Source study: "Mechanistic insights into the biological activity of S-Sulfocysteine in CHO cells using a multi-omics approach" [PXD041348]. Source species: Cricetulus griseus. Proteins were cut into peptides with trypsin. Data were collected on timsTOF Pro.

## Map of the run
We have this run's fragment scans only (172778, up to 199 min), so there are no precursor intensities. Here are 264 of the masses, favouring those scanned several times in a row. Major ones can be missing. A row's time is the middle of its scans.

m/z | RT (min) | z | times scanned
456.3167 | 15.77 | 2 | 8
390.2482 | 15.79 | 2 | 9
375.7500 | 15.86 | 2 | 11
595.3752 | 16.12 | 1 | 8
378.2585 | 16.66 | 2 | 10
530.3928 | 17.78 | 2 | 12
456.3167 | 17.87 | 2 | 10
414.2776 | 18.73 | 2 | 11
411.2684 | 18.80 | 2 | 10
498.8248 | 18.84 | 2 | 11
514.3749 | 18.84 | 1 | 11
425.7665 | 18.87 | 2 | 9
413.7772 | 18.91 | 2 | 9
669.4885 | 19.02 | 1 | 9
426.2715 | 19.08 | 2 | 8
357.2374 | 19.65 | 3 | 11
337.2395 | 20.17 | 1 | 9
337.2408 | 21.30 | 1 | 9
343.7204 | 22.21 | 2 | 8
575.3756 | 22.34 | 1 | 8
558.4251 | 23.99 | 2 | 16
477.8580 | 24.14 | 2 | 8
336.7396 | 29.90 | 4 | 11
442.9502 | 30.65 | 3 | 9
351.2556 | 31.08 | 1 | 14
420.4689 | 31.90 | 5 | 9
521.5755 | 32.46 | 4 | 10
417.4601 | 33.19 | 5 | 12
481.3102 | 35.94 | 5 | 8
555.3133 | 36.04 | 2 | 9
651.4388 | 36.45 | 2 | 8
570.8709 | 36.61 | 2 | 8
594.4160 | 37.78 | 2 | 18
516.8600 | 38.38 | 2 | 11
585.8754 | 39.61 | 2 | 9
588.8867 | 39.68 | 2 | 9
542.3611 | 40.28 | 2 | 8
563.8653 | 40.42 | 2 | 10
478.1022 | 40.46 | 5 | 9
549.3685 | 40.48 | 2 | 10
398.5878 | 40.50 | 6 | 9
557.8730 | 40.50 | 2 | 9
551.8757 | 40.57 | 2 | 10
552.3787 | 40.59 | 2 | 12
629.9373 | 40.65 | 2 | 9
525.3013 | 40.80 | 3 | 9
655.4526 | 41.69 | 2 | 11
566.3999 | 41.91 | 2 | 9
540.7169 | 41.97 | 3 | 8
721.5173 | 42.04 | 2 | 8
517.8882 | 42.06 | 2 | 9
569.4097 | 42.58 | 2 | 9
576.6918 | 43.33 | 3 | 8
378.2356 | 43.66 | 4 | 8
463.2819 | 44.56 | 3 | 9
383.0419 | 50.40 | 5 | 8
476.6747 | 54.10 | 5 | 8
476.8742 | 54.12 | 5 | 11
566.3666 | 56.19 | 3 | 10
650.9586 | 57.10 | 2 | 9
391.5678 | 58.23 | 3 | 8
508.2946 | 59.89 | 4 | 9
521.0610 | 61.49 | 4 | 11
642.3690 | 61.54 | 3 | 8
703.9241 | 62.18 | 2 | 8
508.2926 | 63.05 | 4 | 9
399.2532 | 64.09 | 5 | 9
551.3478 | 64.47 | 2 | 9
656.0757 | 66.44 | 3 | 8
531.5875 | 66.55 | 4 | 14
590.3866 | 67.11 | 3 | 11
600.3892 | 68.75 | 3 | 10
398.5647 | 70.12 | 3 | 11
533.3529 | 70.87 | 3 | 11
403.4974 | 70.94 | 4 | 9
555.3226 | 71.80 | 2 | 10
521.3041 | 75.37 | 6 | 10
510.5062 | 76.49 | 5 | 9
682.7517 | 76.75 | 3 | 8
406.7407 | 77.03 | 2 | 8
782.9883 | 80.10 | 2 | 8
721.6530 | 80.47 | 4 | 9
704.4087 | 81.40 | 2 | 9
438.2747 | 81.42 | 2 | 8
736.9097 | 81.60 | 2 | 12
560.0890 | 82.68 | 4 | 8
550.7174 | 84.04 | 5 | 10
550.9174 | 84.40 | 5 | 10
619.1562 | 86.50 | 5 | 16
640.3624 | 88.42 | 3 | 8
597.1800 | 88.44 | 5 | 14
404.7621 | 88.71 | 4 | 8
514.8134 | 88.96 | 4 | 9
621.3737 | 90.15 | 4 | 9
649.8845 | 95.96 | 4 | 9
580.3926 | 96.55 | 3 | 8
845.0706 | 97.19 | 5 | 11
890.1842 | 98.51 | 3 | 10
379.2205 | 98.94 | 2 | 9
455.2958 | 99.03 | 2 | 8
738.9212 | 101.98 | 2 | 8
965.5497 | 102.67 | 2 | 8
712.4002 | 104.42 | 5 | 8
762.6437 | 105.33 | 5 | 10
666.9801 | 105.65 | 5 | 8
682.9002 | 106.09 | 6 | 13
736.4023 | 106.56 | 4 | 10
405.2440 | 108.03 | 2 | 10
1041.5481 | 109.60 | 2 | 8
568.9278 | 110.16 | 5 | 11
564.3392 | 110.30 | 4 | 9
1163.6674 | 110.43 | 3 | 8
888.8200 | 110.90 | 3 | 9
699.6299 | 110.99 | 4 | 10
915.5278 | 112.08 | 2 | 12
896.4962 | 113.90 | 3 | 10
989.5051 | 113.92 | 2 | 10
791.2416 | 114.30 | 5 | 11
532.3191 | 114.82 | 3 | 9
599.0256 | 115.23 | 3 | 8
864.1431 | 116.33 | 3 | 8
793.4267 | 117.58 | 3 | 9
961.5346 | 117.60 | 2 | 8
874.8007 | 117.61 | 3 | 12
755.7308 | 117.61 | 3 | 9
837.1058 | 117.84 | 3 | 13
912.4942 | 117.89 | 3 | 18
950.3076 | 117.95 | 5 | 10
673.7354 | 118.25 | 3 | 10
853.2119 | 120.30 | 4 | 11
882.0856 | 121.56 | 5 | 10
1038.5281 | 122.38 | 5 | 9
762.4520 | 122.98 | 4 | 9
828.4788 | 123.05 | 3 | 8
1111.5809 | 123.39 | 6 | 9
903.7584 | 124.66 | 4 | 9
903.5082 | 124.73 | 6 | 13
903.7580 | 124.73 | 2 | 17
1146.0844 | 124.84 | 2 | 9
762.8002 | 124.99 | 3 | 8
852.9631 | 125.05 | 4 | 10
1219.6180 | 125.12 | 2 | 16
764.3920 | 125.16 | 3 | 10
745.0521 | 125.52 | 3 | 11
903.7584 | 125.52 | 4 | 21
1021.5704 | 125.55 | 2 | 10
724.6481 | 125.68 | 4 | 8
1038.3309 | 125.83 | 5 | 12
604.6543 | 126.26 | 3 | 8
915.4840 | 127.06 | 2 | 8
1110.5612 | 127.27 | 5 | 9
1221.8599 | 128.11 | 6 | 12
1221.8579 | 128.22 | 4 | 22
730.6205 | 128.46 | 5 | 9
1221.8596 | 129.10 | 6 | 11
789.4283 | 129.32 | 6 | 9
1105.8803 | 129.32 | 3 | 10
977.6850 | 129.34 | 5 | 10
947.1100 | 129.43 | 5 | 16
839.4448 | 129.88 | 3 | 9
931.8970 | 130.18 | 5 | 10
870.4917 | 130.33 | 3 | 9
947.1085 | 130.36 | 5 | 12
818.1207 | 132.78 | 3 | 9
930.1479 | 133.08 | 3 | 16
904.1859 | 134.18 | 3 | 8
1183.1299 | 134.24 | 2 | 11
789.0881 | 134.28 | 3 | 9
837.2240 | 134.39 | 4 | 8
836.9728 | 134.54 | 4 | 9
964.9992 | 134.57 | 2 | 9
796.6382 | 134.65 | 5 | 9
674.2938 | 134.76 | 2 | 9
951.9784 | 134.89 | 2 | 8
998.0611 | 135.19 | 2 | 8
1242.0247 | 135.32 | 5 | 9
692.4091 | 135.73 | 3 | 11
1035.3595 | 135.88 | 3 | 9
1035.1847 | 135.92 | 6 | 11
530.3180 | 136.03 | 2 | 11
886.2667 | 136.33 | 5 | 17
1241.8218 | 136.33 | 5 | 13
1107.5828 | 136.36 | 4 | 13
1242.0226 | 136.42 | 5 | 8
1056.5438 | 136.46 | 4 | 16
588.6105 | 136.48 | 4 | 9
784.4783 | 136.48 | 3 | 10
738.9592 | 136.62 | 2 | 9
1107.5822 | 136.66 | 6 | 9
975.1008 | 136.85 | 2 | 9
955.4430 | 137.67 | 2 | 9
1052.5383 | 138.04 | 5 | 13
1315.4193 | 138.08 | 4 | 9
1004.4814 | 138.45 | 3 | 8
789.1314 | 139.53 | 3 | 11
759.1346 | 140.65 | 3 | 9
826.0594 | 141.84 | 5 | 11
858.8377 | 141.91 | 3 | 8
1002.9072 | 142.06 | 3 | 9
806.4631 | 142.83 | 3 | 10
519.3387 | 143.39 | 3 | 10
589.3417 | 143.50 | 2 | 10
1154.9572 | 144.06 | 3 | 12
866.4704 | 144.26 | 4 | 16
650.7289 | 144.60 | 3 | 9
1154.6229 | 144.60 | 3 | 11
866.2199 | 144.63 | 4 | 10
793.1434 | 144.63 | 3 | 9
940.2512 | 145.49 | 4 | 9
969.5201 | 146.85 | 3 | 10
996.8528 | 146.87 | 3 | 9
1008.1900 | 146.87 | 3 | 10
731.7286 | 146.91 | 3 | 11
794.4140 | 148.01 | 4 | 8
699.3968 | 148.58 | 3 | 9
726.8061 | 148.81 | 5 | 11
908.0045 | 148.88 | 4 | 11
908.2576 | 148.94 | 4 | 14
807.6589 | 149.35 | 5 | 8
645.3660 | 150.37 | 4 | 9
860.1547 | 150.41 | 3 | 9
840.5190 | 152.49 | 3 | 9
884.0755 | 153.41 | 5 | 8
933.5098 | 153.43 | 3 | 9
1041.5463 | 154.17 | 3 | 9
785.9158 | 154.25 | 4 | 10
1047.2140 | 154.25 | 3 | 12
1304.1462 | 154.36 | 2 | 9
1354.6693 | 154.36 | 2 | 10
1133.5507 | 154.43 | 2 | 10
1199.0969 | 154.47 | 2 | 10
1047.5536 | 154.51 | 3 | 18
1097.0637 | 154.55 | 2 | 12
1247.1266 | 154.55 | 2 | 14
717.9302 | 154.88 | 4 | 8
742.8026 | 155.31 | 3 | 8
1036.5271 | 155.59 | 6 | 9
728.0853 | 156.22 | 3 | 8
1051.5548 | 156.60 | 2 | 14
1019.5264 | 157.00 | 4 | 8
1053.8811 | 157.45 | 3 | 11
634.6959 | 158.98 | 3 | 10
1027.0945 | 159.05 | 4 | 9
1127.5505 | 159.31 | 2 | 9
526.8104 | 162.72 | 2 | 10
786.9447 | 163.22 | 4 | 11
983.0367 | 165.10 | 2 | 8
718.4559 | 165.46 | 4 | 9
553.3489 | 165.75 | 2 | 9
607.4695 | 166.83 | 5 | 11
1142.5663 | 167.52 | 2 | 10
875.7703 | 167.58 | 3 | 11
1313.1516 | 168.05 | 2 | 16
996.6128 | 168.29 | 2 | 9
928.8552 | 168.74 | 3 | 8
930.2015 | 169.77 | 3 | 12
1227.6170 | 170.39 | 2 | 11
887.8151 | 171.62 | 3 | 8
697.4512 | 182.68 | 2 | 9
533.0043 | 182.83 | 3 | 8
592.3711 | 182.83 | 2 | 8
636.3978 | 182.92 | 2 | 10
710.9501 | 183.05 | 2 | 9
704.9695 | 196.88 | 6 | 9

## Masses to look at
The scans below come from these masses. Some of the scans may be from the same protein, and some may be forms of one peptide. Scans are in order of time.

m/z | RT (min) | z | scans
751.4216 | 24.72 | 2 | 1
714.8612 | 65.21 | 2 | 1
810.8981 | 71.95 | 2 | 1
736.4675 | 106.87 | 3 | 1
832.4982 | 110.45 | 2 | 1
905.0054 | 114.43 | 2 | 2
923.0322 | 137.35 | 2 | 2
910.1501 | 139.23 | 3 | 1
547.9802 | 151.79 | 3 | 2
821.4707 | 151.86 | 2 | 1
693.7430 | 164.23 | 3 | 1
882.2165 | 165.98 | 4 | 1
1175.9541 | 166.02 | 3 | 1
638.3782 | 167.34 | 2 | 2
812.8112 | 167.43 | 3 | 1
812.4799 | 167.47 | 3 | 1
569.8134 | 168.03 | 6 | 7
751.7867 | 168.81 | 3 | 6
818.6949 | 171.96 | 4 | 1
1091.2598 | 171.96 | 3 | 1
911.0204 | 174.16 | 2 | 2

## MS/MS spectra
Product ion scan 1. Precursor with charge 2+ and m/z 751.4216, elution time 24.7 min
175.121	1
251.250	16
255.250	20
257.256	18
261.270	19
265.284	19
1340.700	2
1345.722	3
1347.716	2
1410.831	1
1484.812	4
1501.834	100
Candidate sequences:
#1 (tmtpro)-K(tmtpro)NASC(cam)GTR: 60%
From: Protein transport protein Sec61 subunit beta (Sec61b, G3H7H4), if the peptide is right
Peak identities: [(175.121, "y1+"), (1501.834, "prec+")]

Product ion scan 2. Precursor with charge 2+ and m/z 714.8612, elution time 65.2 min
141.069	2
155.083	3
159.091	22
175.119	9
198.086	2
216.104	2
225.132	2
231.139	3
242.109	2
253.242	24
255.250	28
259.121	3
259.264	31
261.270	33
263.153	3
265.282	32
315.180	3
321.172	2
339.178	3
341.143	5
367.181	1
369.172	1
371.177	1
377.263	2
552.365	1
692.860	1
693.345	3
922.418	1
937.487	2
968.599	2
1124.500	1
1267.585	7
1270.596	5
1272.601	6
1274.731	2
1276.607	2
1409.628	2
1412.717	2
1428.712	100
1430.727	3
Candidate sequences:
#1 (tmtpro)-TTSAGTGGMWR: 90%
From: Protein transport protein Sec61 subunit beta (Sec61b, G3H7H4)
Peak identities: [(159.091, "imm W"), (175.119, "y1+"), (922.418, "y9+"), (937.487, "b8+")]

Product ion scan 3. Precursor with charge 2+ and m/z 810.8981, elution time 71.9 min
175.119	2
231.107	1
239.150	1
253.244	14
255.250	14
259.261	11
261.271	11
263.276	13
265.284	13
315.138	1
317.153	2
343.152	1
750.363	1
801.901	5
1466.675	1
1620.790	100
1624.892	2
Candidate sequences:
#1 (tmtpro)-NMFSSSGTSVSGR: 60%
From: Nuclear pore complex protein Nup153 (Nup153, A0A8C2MQX2), if the peptide is right
Peak identities: [(175.119, "y1+"), (750.363, "y8+"), (801.901, "prec-H2O++"), (1620.790, "prec+")]

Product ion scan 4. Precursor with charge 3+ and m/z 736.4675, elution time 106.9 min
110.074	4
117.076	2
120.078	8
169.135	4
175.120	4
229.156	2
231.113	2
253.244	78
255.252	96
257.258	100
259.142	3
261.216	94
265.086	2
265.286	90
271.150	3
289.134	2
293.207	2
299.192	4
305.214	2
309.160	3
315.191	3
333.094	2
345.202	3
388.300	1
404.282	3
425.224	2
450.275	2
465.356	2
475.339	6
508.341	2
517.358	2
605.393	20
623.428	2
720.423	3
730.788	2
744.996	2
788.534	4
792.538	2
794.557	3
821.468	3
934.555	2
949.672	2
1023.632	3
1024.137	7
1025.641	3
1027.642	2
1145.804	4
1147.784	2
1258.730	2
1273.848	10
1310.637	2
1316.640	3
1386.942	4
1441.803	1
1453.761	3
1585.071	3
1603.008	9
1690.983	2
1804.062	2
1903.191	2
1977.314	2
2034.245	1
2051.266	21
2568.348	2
Candidate sequences:
#1 (tmtpro)-VLK(tmtpro)PVQLTDPGK(tmtpro): 90%
From: RNA 3'-terminal phosphate cyclase-like protein (Rcl1, A0A8C2M390)
Peak identities: [(305.214, "tag ion"), (404.282, "b1+"), (475.339, "b3++"), (508.341, "y2+"), (605.393, "y3+"), (720.423, "y4+"), (730.788, "prec-NH3+++"), (821.468, "y5+"), (934.555, "y6+"), (949.672, "b3+"), (1145.804, "b5+"), (1258.730, "y9+"), (1273.848, "b6+"), (1386.942, "b7+"), (1603.008, "b9+")]

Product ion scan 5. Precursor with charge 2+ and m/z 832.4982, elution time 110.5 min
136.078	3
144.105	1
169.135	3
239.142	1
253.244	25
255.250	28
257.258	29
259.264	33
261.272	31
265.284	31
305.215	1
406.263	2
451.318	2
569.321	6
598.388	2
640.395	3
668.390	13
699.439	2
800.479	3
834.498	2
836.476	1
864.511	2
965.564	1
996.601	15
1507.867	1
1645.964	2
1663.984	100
Candidate sequences:
#1 (tmtpro)-TYVPVTTFK(tmtpro): 99%
From: Large ribosomal subunit protein eL31 (Rpl31, G3HHK3)
Peak identities: [(136.078, "imm Y"), (305.215, "tag ion"), (406.263, "b1+"), (451.318, "y1+"), (569.321, "b2+"), (598.388, "y2+"), (640.395, "a3+"), (668.390, "b3+"), (699.439, "y3+"), (800.479, "y4+"), (864.511, "b5+"), (965.564, "b6+"), (996.601, "y6+"), (1663.984, "prec+")]

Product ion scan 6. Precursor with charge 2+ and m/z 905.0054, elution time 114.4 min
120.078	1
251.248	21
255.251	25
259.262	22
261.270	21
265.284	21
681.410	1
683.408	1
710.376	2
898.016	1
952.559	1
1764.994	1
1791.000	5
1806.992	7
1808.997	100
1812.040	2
Candidate sequences:
#1 (tmtpro)-SGFNFGTIETK(tmtpro): 90%
From: Nuclear pore complex protein Nup153 (Nup153, A0A8C2MQX2)
Peak identities: [(120.078, "imm F"), (681.410, "y3+"), (710.376, "b4+"), (952.559, "y6+"), (1808.997, "prec+")]

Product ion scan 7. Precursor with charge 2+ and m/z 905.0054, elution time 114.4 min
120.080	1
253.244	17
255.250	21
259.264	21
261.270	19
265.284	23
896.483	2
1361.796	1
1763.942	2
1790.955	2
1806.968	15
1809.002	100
Candidate sequences:
#1 (tmtpro)-SGFNFGTIETK(tmtpro): 60%
From: Nuclear pore complex protein Nup153 (Nup153, A0A8C2MQX2), if the peptide is right
Peak identities: [(120.080, "imm F"), (896.483, "prec-NH3++"), (1809.002, "prec+")]

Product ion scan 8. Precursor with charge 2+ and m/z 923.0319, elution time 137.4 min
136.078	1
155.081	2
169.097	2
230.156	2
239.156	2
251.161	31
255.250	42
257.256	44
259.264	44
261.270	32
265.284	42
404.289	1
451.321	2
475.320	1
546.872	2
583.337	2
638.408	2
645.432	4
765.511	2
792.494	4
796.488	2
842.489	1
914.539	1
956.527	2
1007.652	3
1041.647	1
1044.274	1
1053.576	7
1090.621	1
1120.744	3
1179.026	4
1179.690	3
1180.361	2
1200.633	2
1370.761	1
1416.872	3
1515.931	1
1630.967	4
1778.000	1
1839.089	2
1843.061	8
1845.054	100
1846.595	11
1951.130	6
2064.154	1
Candidate sequences:
#1 (tmtpro)-VAGIFPC(cam)PTFK(tmtpro): 90%
From: Transcription factor RelB (I79_012642, G3HPD2)
Peak identities: [(404.289, "b1+"), (451.321, "y1+"), (475.320, "b2+"), (645.432, "b4+"), (792.494, "b5+"), (796.488, "y4+"), (956.527, "y5+"), (1053.576, "y6+"), (1200.633, "y7+"), (1370.761, "y9+"), (1845.054, "prec+")]

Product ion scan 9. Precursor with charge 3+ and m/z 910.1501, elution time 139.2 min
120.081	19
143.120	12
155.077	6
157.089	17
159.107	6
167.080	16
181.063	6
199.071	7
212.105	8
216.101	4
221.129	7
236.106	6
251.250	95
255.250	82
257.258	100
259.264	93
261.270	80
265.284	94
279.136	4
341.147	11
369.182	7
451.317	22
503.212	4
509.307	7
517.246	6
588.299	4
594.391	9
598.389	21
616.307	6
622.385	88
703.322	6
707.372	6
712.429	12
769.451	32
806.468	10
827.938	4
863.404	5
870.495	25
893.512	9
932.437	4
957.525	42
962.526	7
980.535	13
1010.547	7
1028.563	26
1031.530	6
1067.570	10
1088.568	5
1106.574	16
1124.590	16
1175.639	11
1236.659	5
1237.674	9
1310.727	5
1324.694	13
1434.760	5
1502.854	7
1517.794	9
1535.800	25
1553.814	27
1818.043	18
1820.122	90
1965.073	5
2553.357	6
Candidate sequences:
#1 (tmtpro)-FGIPSSSSGLSQTFASTGNFK(tmtpro): 99%
From: Nuclear pore complex protein Nup153 (Nup153, A0A8C2MQX2)
Peak identities: [(120.081, "imm F"), (451.317, "y1+"), (503.212, "int(PSSSSG)"), (509.307, "b2+"), (594.391, "a3+"), (598.389, "y2+"), (622.385, "b3+"), (712.429, "y3+"), (769.451, "y4+"), (806.468, "b5+"), (870.495, "y5+"), (893.512, "b6+"), (957.525, "y6+"), (962.526, "b7-H2O+"), (980.535, "b7+"), (1010.547, "y7-H2O+"), (1028.563, "y7+"), (1067.570, "b8+"), (1106.574, "b9-H2O+"), (1124.590, "b9+"), (1175.639, "y8+"), (1237.674, "b10+"), (1324.694, "b11+"), (1434.760, "b12-H2O+"), (1535.800, "b13-H2O+"), (1553.814, "b13+")]

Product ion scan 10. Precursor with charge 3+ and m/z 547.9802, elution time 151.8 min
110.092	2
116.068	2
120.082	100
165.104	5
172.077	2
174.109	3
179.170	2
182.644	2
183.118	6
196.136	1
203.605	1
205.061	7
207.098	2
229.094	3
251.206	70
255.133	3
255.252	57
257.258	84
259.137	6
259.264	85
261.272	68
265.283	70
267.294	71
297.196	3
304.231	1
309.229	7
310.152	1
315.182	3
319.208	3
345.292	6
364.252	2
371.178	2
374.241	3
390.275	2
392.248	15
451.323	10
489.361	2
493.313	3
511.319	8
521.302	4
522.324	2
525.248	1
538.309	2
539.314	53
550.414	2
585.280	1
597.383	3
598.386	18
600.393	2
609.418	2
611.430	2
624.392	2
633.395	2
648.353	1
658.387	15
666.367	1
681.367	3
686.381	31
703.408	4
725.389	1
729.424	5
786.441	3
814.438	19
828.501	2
Candidate sequences:
#1 (tmtpro)-SFFQVMFK(tmtpro): 99%
From: RNA 3'-terminal phosphate cyclase-like protein (Rcl1, A0A8C2M390)
Peak identities: [(120.082, "imm F"), (364.252, "a1+"), (392.248, "b1+"), (451.323, "y1+"), (511.319, "a2+"), (521.302, "b2-H2O+"), (539.314, "b2+"), (598.386, "y2+"), (658.387, "a3+"), (686.381, "b3+"), (729.424, "y3+"), (786.441, "a4+"), (814.438, "b4+"), (828.501, "y4+")]

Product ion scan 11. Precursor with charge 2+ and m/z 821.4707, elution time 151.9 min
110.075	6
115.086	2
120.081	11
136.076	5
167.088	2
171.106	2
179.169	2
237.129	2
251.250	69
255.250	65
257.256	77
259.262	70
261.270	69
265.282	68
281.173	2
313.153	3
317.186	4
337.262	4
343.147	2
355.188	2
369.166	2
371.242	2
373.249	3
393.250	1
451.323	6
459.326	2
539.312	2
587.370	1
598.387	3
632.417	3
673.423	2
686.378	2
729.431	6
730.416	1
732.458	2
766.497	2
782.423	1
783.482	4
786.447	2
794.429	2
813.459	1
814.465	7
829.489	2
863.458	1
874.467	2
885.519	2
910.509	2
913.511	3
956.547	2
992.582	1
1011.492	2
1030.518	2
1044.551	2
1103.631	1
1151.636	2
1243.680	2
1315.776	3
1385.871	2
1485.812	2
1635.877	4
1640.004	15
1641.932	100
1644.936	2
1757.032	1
The same neutral mass as scan 10, in a different charge state and at about the same time. The peaks in common include that scan's b2+, b3+, y1+, y2+ and y3+.
Candidate sequences:
#1 (tmtpro)-SFFQVMFK(tmtpro): 90%
From: RNA 3'-terminal phosphate cyclase-like protein (Rcl1, A0A8C2M390)
Peak identities: [(120.081, "imm F"), (451.323, "y1+"), (539.312, "b2+"), (598.387, "y2+"), (686.378, "b3+"), (729.431, "y3+"), (885.519, "a5+"), (913.511, "b5+"), (956.547, "y5+"), (1044.551, "b6+"), (1103.631, "y6+"), (1641.932, "prec+")]

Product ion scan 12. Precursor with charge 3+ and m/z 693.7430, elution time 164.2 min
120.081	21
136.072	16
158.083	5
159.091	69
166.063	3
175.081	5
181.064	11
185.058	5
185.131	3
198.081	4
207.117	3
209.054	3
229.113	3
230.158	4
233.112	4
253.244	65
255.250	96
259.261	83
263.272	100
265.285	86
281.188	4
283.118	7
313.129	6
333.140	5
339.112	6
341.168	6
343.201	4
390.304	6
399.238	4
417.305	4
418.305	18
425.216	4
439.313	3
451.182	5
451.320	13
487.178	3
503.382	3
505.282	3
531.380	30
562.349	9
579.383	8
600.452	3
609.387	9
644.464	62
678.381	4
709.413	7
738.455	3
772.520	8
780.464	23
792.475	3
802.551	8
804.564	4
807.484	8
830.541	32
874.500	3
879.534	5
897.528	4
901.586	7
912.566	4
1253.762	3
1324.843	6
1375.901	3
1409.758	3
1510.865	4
Candidate sequences:
#1 (tmtpro)-LLLWAQNELDQK(tmtpro): 99%
From: GID complex subunit 8 (Gid8, G3HGX7)
Peak identities: [(159.091, "imm W"), (390.304, "a1+"), (418.305, "b1+"), (451.320, "y1+"), (503.382, "a2+"), (531.380, "b2+"), (562.349, "y2-NH3+"), (579.383, "y2+"), (644.464, "b3+"), (802.551, "a4+"), (807.484, "y4+"), (830.541, "b4+"), (901.586, "b5+")]

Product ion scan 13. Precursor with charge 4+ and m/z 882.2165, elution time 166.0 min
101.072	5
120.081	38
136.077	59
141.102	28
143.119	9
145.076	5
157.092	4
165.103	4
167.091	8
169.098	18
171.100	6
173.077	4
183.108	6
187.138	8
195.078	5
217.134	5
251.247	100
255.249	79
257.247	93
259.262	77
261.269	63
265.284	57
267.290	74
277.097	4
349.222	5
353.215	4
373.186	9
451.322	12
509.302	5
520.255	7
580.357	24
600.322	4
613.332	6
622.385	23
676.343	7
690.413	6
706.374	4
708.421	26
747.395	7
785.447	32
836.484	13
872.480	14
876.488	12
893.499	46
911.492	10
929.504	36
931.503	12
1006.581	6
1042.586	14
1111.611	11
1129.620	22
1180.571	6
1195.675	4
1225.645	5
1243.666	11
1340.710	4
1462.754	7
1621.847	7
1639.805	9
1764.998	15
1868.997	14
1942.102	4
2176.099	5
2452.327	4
Candidate sequences:
#1 (tmtpro)-FGLYSGLSNPASSAPFQFGVSTLGQQEK(tmtpro): 99%
From: Nuclear pore complex protein Nup153 (Nup153, A0A8C2MQX2)
Peak identities: [(101.072, "imm Q"), (120.081, "imm F"), (136.077, "imm Y"), (373.186, "int(PFQ)"), (451.322, "y1+"), (509.302, "b2+"), (520.255, "int(PFQF)"), (580.357, "y2+"), (622.385, "b3+"), (676.343, "int(PFQFGV)"), (690.413, "y3-H2O+"), (708.421, "y3+"), (785.447, "b4+"), (836.484, "y4+"), (872.480, "b5+"), (893.499, "y5+"), (911.492, "b6-H2O+"), (929.504, "b6+"), (1006.581, "y6+"), (1042.586, "b7+"), (1111.611, "b8-H2O+"), (1129.620, "b8+"), (1225.645, "b9-H2O+"), (1243.666, "b9+"), (1340.710, "b10+"), (1639.805, "b14-NH3+"), (2176.099, "b18+")]

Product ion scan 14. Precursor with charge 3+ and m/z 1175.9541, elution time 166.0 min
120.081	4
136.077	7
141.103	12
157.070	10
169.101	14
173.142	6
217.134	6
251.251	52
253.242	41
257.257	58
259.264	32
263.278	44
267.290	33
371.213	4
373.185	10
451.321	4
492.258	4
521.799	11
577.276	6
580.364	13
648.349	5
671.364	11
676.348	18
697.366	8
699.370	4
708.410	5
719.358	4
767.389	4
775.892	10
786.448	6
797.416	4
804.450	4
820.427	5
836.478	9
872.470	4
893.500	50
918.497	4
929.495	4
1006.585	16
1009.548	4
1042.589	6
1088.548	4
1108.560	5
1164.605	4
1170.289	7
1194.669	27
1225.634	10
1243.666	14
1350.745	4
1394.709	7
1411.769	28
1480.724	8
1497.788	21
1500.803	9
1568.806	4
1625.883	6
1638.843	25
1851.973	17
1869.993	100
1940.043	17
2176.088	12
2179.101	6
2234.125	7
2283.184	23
Same neutral mass as scan 13, in a different charge state and at about the same time. The peaks in common include that scan's b9+, b18+, y1+, y2+, y3+, y4+, y5+ and y6+.
Candidate sequences:
#1 (tmtpro)-FGLYSGLSNPASSAPFQFGVSTLGQQEK(tmtpro): 99%
From: Nuclear pore complex protein Nup153 (Nup153, A0A8C2MQX2)
Peak identities: [(120.081, "imm F"), (136.077, "imm Y"), (373.185, "int(PFQ)"), (451.321, "y1+"), (577.276, "int(PFQFG)"), (580.364, "y2+"), (676.348, "int(PFQFGV)"), (708.410, "y3+"), (804.450, "y12-H2O++"), (836.478, "y4+"), (872.470, "b5+"), (893.500, "y5+"), (929.495, "b6+"), (1006.585, "y6+"), (1042.589, "b7+"), (1170.289, "prec-NH3+++"), (1194.669, "y8+"), (1225.634, "b9-H2O+"), (1243.666, "b9+"), (1350.745, "y10+"), (1394.709, "b11-NH3+"), (1411.769, "b11+"), (1568.806, "b13-NH3+"), (1625.883, "y12+"), (1638.843, "b14-H2O+"), (1851.973, "y14-H2O+"), (1869.993, "y14+"), (2176.088, "b18+"), (2283.184, "y19+")]

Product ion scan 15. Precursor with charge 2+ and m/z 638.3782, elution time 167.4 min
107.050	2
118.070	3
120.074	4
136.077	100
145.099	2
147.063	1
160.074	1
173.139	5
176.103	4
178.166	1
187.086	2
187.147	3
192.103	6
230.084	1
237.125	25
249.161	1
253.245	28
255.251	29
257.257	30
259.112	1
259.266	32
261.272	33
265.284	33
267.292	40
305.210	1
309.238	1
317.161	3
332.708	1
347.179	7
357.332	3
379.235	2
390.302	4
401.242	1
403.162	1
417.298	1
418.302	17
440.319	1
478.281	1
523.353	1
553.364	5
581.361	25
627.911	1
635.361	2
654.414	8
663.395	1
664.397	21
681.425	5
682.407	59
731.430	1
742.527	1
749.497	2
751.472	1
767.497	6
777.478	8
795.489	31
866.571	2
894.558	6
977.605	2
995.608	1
Candidate sequences:
#1 (tmtpro)-LYTLVTYV: 95%
From: Large ribosomal subunit protein eL31 (Rpl31, G3HHK3)
Peak identities: [(136.077, "imm Y"), (390.302, "a1+"), (418.302, "b1+"), (553.364, "a2+"), (581.361, "b2+"), (654.414, "a3+"), (664.397, "b3-H2O+"), (682.407, "b3+"), (767.497, "a4+"), (777.478, "b4-H2O+"), (795.489, "b4+"), (894.558, "b5+"), (977.605, "b6-H2O+"), (995.608, "b6+")]

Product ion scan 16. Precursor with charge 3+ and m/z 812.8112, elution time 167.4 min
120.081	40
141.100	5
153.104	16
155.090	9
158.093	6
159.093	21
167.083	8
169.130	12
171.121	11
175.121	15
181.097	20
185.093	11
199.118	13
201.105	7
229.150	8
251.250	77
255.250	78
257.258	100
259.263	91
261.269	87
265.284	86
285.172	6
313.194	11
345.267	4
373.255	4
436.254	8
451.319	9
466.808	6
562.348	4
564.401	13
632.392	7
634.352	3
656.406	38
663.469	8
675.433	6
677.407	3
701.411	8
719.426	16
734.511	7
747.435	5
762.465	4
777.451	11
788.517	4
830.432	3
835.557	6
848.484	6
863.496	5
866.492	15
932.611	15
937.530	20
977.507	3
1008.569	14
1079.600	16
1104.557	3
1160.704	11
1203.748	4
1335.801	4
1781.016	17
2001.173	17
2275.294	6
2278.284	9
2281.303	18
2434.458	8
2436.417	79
Candidate sequences:
#1 (tmtpro)-VLDSFAAAPVPMPTAVLK(tmtpro) with an M+1 precursor: 99%
From: Protein SON isoform X2 (Son, A0A9J7JPR0)
Peak identities: [(120.081, "imm F"), (451.319, "y1+"), (466.808, "y6++"), (564.401, "y2+"), (632.392, "b3+"), (663.469, "y3+"), (701.411, "b4-H2O+"), (719.426, "b4+"), (734.511, "y4+"), (835.557, "y5+"), (848.484, "b5-H2O+"), (866.492, "b5+"), (932.611, "y6+"), (937.530, "b6+"), (1008.569, "b7+"), (1079.600, "b8+"), (1160.704, "y8+")]

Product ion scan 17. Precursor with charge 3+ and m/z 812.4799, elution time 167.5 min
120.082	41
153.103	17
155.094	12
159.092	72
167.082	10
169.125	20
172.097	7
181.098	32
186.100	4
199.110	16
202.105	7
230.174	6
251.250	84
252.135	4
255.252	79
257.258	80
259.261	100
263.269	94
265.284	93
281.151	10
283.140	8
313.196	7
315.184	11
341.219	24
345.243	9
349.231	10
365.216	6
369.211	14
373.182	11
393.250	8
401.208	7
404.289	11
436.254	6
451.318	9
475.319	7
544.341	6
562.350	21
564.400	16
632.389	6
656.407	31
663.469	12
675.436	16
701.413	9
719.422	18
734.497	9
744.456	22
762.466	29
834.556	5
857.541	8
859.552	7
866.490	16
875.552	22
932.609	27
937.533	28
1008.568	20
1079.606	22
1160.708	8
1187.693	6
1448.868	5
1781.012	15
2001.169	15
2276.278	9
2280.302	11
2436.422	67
Candidate sequences:
#1 (tmtpro)-VLDSFAAAPVPMPTAVLK(tmtpro): 99%
From: Protein SON isoform X2 (Son, A0A9J7JPR0)
Peak identities: [(120.082, "imm F"), (404.289, "b1+"), (451.318, "y1+"), (564.400, "y2+"), (632.389, "b3+"), (663.469, "y3+"), (701.413, "b4-H2O+"), (719.422, "b4+"), (734.497, "y4+"), (866.490, "b5+"), (932.609, "y6+"), (937.533, "b6+"), (1008.568, "b7+"), (1079.606, "b8+"), (1160.708, "y8+")]

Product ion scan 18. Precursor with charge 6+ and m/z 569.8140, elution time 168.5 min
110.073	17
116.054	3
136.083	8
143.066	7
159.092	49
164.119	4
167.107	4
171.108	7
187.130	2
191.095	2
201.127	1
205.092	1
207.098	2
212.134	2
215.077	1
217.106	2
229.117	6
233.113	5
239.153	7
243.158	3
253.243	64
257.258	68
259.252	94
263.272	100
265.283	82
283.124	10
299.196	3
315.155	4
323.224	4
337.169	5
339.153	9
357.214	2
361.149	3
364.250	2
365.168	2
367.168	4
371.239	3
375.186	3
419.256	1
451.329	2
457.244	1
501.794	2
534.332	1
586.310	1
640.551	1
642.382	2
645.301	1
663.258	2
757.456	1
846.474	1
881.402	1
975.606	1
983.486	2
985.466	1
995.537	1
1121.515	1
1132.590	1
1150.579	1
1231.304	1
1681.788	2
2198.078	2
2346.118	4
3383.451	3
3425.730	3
Candidate sequences: unidentified

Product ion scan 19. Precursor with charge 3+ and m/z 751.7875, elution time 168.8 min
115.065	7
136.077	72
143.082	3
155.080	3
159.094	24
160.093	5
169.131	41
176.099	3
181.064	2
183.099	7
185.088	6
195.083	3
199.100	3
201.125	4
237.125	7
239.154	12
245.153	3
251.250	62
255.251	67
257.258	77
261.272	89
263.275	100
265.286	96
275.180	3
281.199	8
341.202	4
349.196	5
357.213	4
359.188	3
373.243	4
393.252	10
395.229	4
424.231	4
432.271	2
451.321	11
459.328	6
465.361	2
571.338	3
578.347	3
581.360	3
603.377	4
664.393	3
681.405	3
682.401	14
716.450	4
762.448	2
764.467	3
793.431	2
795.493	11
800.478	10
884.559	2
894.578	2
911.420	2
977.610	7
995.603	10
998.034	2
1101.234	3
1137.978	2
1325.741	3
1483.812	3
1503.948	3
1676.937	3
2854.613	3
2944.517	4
Compared with scan 5, this peptide measures about 589.36 Da heavier. Recurring here: scan 5's y1+ and y4+. Moved by the same mass: scan 5's b1+ to 995.603 (b6+ here).
Candidate sequences:
#1 (tmtpro)-LYTLVTYVPVTTFK(tmtpro): 99%
From: Large ribosomal subunit protein eL31 (Rpl31, G3HHK3)
Peak identities: [(136.077, "imm Y"), (451.321, "y1+"), (581.360, "b2+"), (664.393, "b3-H2O+"), (682.401, "b3+"), (795.493, "b4+"), (800.478, "y4+"), (894.578, "b5+"), (977.610, "b6-H2O+"), (995.603, "b6+")]

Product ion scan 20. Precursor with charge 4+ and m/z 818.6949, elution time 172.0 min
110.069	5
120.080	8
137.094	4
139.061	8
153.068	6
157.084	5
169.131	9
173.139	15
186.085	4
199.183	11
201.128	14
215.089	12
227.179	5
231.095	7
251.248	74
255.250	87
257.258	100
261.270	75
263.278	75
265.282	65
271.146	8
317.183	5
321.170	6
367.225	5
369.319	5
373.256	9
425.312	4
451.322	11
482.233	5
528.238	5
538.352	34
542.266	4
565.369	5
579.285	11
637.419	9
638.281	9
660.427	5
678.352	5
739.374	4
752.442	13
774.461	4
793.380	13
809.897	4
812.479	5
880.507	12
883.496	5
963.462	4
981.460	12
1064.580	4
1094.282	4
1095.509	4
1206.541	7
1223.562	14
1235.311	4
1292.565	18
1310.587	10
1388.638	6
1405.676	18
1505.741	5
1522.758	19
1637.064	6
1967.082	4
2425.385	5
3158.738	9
Candidate sequences:
#1 (tmtpro)-GGC(cam)VDSTNQSLVLLLMTLGQQDVSK(tmtpro): 99%
From: RNA 3'-terminal phosphate cyclase-like protein (Rcl1, A0A8C2M390)
Peak identities: [(451.322, "y1+"), (538.352, "y2+"), (579.285, "b3+"), (637.419, "y3+"), (678.352, "b4+"), (752.442, "y4+"), (793.380, "b5+"), (880.507, "y5+"), (963.462, "b7-H2O+"), (981.460, "b7+"), (1095.509, "b8+"), (1206.541, "b9-NH3+"), (1223.562, "b9+"), (1292.565, "b10-H2O+"), (1310.587, "b10+"), (1405.676, "b11-H2O+"), (1505.741, "b12-NH3+"), (1522.758, "b12+")]

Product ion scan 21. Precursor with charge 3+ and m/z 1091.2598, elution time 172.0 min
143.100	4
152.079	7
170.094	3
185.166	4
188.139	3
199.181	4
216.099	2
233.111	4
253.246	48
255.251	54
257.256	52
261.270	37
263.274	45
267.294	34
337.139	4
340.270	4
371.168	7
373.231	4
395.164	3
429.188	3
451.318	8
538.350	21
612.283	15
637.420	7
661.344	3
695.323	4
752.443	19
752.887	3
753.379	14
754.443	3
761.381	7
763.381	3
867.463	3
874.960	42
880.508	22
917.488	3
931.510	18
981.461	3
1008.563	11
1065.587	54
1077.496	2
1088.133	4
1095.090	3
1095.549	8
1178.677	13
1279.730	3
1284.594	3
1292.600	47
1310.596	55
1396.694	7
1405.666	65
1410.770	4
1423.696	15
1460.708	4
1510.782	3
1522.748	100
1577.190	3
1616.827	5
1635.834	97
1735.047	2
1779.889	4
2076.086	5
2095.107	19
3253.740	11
Same neutral mass as scan 20, at another charge and at about the same time. Recurring here: scan 20's b7+, b10+, b12+, y1+, y2+, y3+, y4+ and y5+.
Candidate sequences:
#1 (tmtpro)-GGC(cam)VDSTNQSLVLLLMTLGQQDVSK(tmtpro): 99%
From: RNA 3'-terminal phosphate cyclase-like protein (Rcl1, A0A8C2M390)
Peak identities: [(216.099, "int(TN)"), (451.318, "y1+"), (538.350, "y2+"), (637.420, "y3+"), (752.443, "y4+"), (880.508, "y5+"), (981.461, "b7+"), (1008.563, "y6+"), (1065.587, "y7+"), (1077.496, "b8-H2O+"), (1178.677, "y8+"), (1279.730, "y9+"), (1292.600, "b10-H2O+"), (1310.596, "b10+"), (1405.666, "b11-H2O+"), (1410.770, "y10+"), (1423.696, "b11+"), (1522.748, "b12+"), (1635.834, "b13+"), (2076.086, "b17-H2O+")]

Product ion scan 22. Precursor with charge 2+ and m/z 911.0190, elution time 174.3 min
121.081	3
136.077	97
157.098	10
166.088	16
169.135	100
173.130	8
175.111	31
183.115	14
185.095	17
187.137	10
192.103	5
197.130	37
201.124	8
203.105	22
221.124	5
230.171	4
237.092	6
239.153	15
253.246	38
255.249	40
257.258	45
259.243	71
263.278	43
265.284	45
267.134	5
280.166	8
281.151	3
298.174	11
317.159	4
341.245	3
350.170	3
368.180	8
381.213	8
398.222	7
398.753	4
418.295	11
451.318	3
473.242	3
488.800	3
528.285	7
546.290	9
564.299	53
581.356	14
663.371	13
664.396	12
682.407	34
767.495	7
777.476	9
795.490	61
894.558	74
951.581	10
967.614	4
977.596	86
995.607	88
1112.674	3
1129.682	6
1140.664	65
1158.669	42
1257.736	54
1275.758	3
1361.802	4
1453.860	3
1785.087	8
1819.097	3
Compared with scan 19, this peptide measures about 432.32 Da lighter. Recurring here: that scan's b2+, b3+, b4+, b5+ and b6+.
Candidate sequences:
#1 (tmtpro)-LYTLVTYVPVTTF: 99%
From: Large ribosomal subunit protein eL31 (Rpl31, G3HHK3)
Peak identities: [(136.077, "imm Y"), (166.088, "y1+"), (201.124, "int(VT)"), (267.134, "y2+"), (280.166, "int(PVT-H2O)"), (298.174, "int(PVT)"), (350.170, "y3-H2O+"), (368.180, "y3+"), (418.295, "b1+"), (546.290, "y5-H2O+"), (564.299, "y5+"), (581.356, "b2+"), (663.371, "y6+"), (664.396, "b3-H2O+"), (682.407, "b3+"), (767.495, "a4+"), (777.476, "b4-H2O+"), (795.490, "b4+"), (894.558, "b5+"), (967.614, "a6+"), (977.596, "b6-H2O+"), (995.607, "b6+"), (1140.664, "b7-H2O+"), (1158.669, "b7+"), (1257.736, "b8+"), (1453.860, "b10+")]

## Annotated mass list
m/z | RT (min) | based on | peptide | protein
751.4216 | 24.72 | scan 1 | (tmtpro)-K(tmtpro)NASC(cam)GTR (uncertain) | Sec61b, if the peptide is right
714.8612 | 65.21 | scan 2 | (tmtpro)-TTSAGTGGMWR | Sec61b
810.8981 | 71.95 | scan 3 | (tmtpro)-NMFSSSGTSVSGR (uncertain) | Nup153, if the peptide is right
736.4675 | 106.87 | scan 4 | (tmtpro)-VLK(tmtpro)PVQLTDPGK(tmtpro) | Rcl1
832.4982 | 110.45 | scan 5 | (tmtpro)-TYVPVTTFK(tmtpro) | Rpl31
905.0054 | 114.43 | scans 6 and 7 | (tmtpro)-SGFNFGTIETK(tmtpro) | Nup153
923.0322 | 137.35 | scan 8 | (tmtpro)-VAGIFPC(cam)PTFK(tmtpro) | Transcription factor RelB (G3HPD2)
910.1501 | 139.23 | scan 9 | (tmtpro)-FGIPSSSSGLSQTFASTGNFK(tmtpro) | Nup153
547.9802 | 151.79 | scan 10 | (tmtpro)-SFFQVMFK(tmtpro) | Rcl1
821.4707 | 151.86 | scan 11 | (tmtpro)-SFFQVMFK(tmtpro) | Rcl1
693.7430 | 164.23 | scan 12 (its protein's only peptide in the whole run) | (tmtpro)-LLLWAQNELDQK(tmtpro) | Gid8 (rests on one peptide)
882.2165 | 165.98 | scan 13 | (tmtpro)-FGLYSGLSNPASSAPFQFGVSTLGQQEK(tmtpro) | Nup153
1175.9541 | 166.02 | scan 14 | (tmtpro)-FGLYSGLSNPASSAPFQFGVSTLGQQEK(tmtpro) | Nup153
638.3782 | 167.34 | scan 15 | (tmtpro)-LYTLVTYV | Rpl31
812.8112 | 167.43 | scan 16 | (tmtpro)-VLDSFAAAPVPMPTAVLK(tmtpro) with an M+1 precursor | Son
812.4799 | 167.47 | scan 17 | (tmtpro)-VLDSFAAAPVPMPTAVLK(tmtpro) | Son
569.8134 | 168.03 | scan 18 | unassigned | -
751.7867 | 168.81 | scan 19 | (tmtpro)-LYTLVTYVPVTTFK(tmtpro) | Rpl31
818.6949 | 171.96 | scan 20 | (tmtpro)-GGC(cam)VDSTNQSLVLLLMTLGQQDVSK(tmtpro) | Rcl1
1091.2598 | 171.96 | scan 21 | (tmtpro)-GGC(cam)VDSTNQSLVLLLMTLGQQDVSK(tmtpro) | Rcl1
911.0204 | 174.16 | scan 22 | (tmtpro)-LYTLVTYVPVTTF | Rpl31

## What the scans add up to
- Scans 4, 10, 11, 20 and 21: 3 peptides of RNA 3'-terminal phosphate cyclase-like protein (Rcl1, A0A8C2M390). These scans cover residues 176-187, 290-314 and 333-340 of its 373 residues.
- Scans 5, 15, 19 and 22: 4 peptides of Large ribosomal subunit protein eL31 (Rpl31, G3HHK3). These scans cover residues 102-115 of its 125 residues.
- Scans 6, 9, 13 and 14: 3 peptides of Nuclear pore complex protein Nup153 (Nup153, A0A8C2MQX2). These scans cover residues 895-915, 973-1000 and 1036-1046 of its 1466 residues. Scans 3 and 7 may belong here too.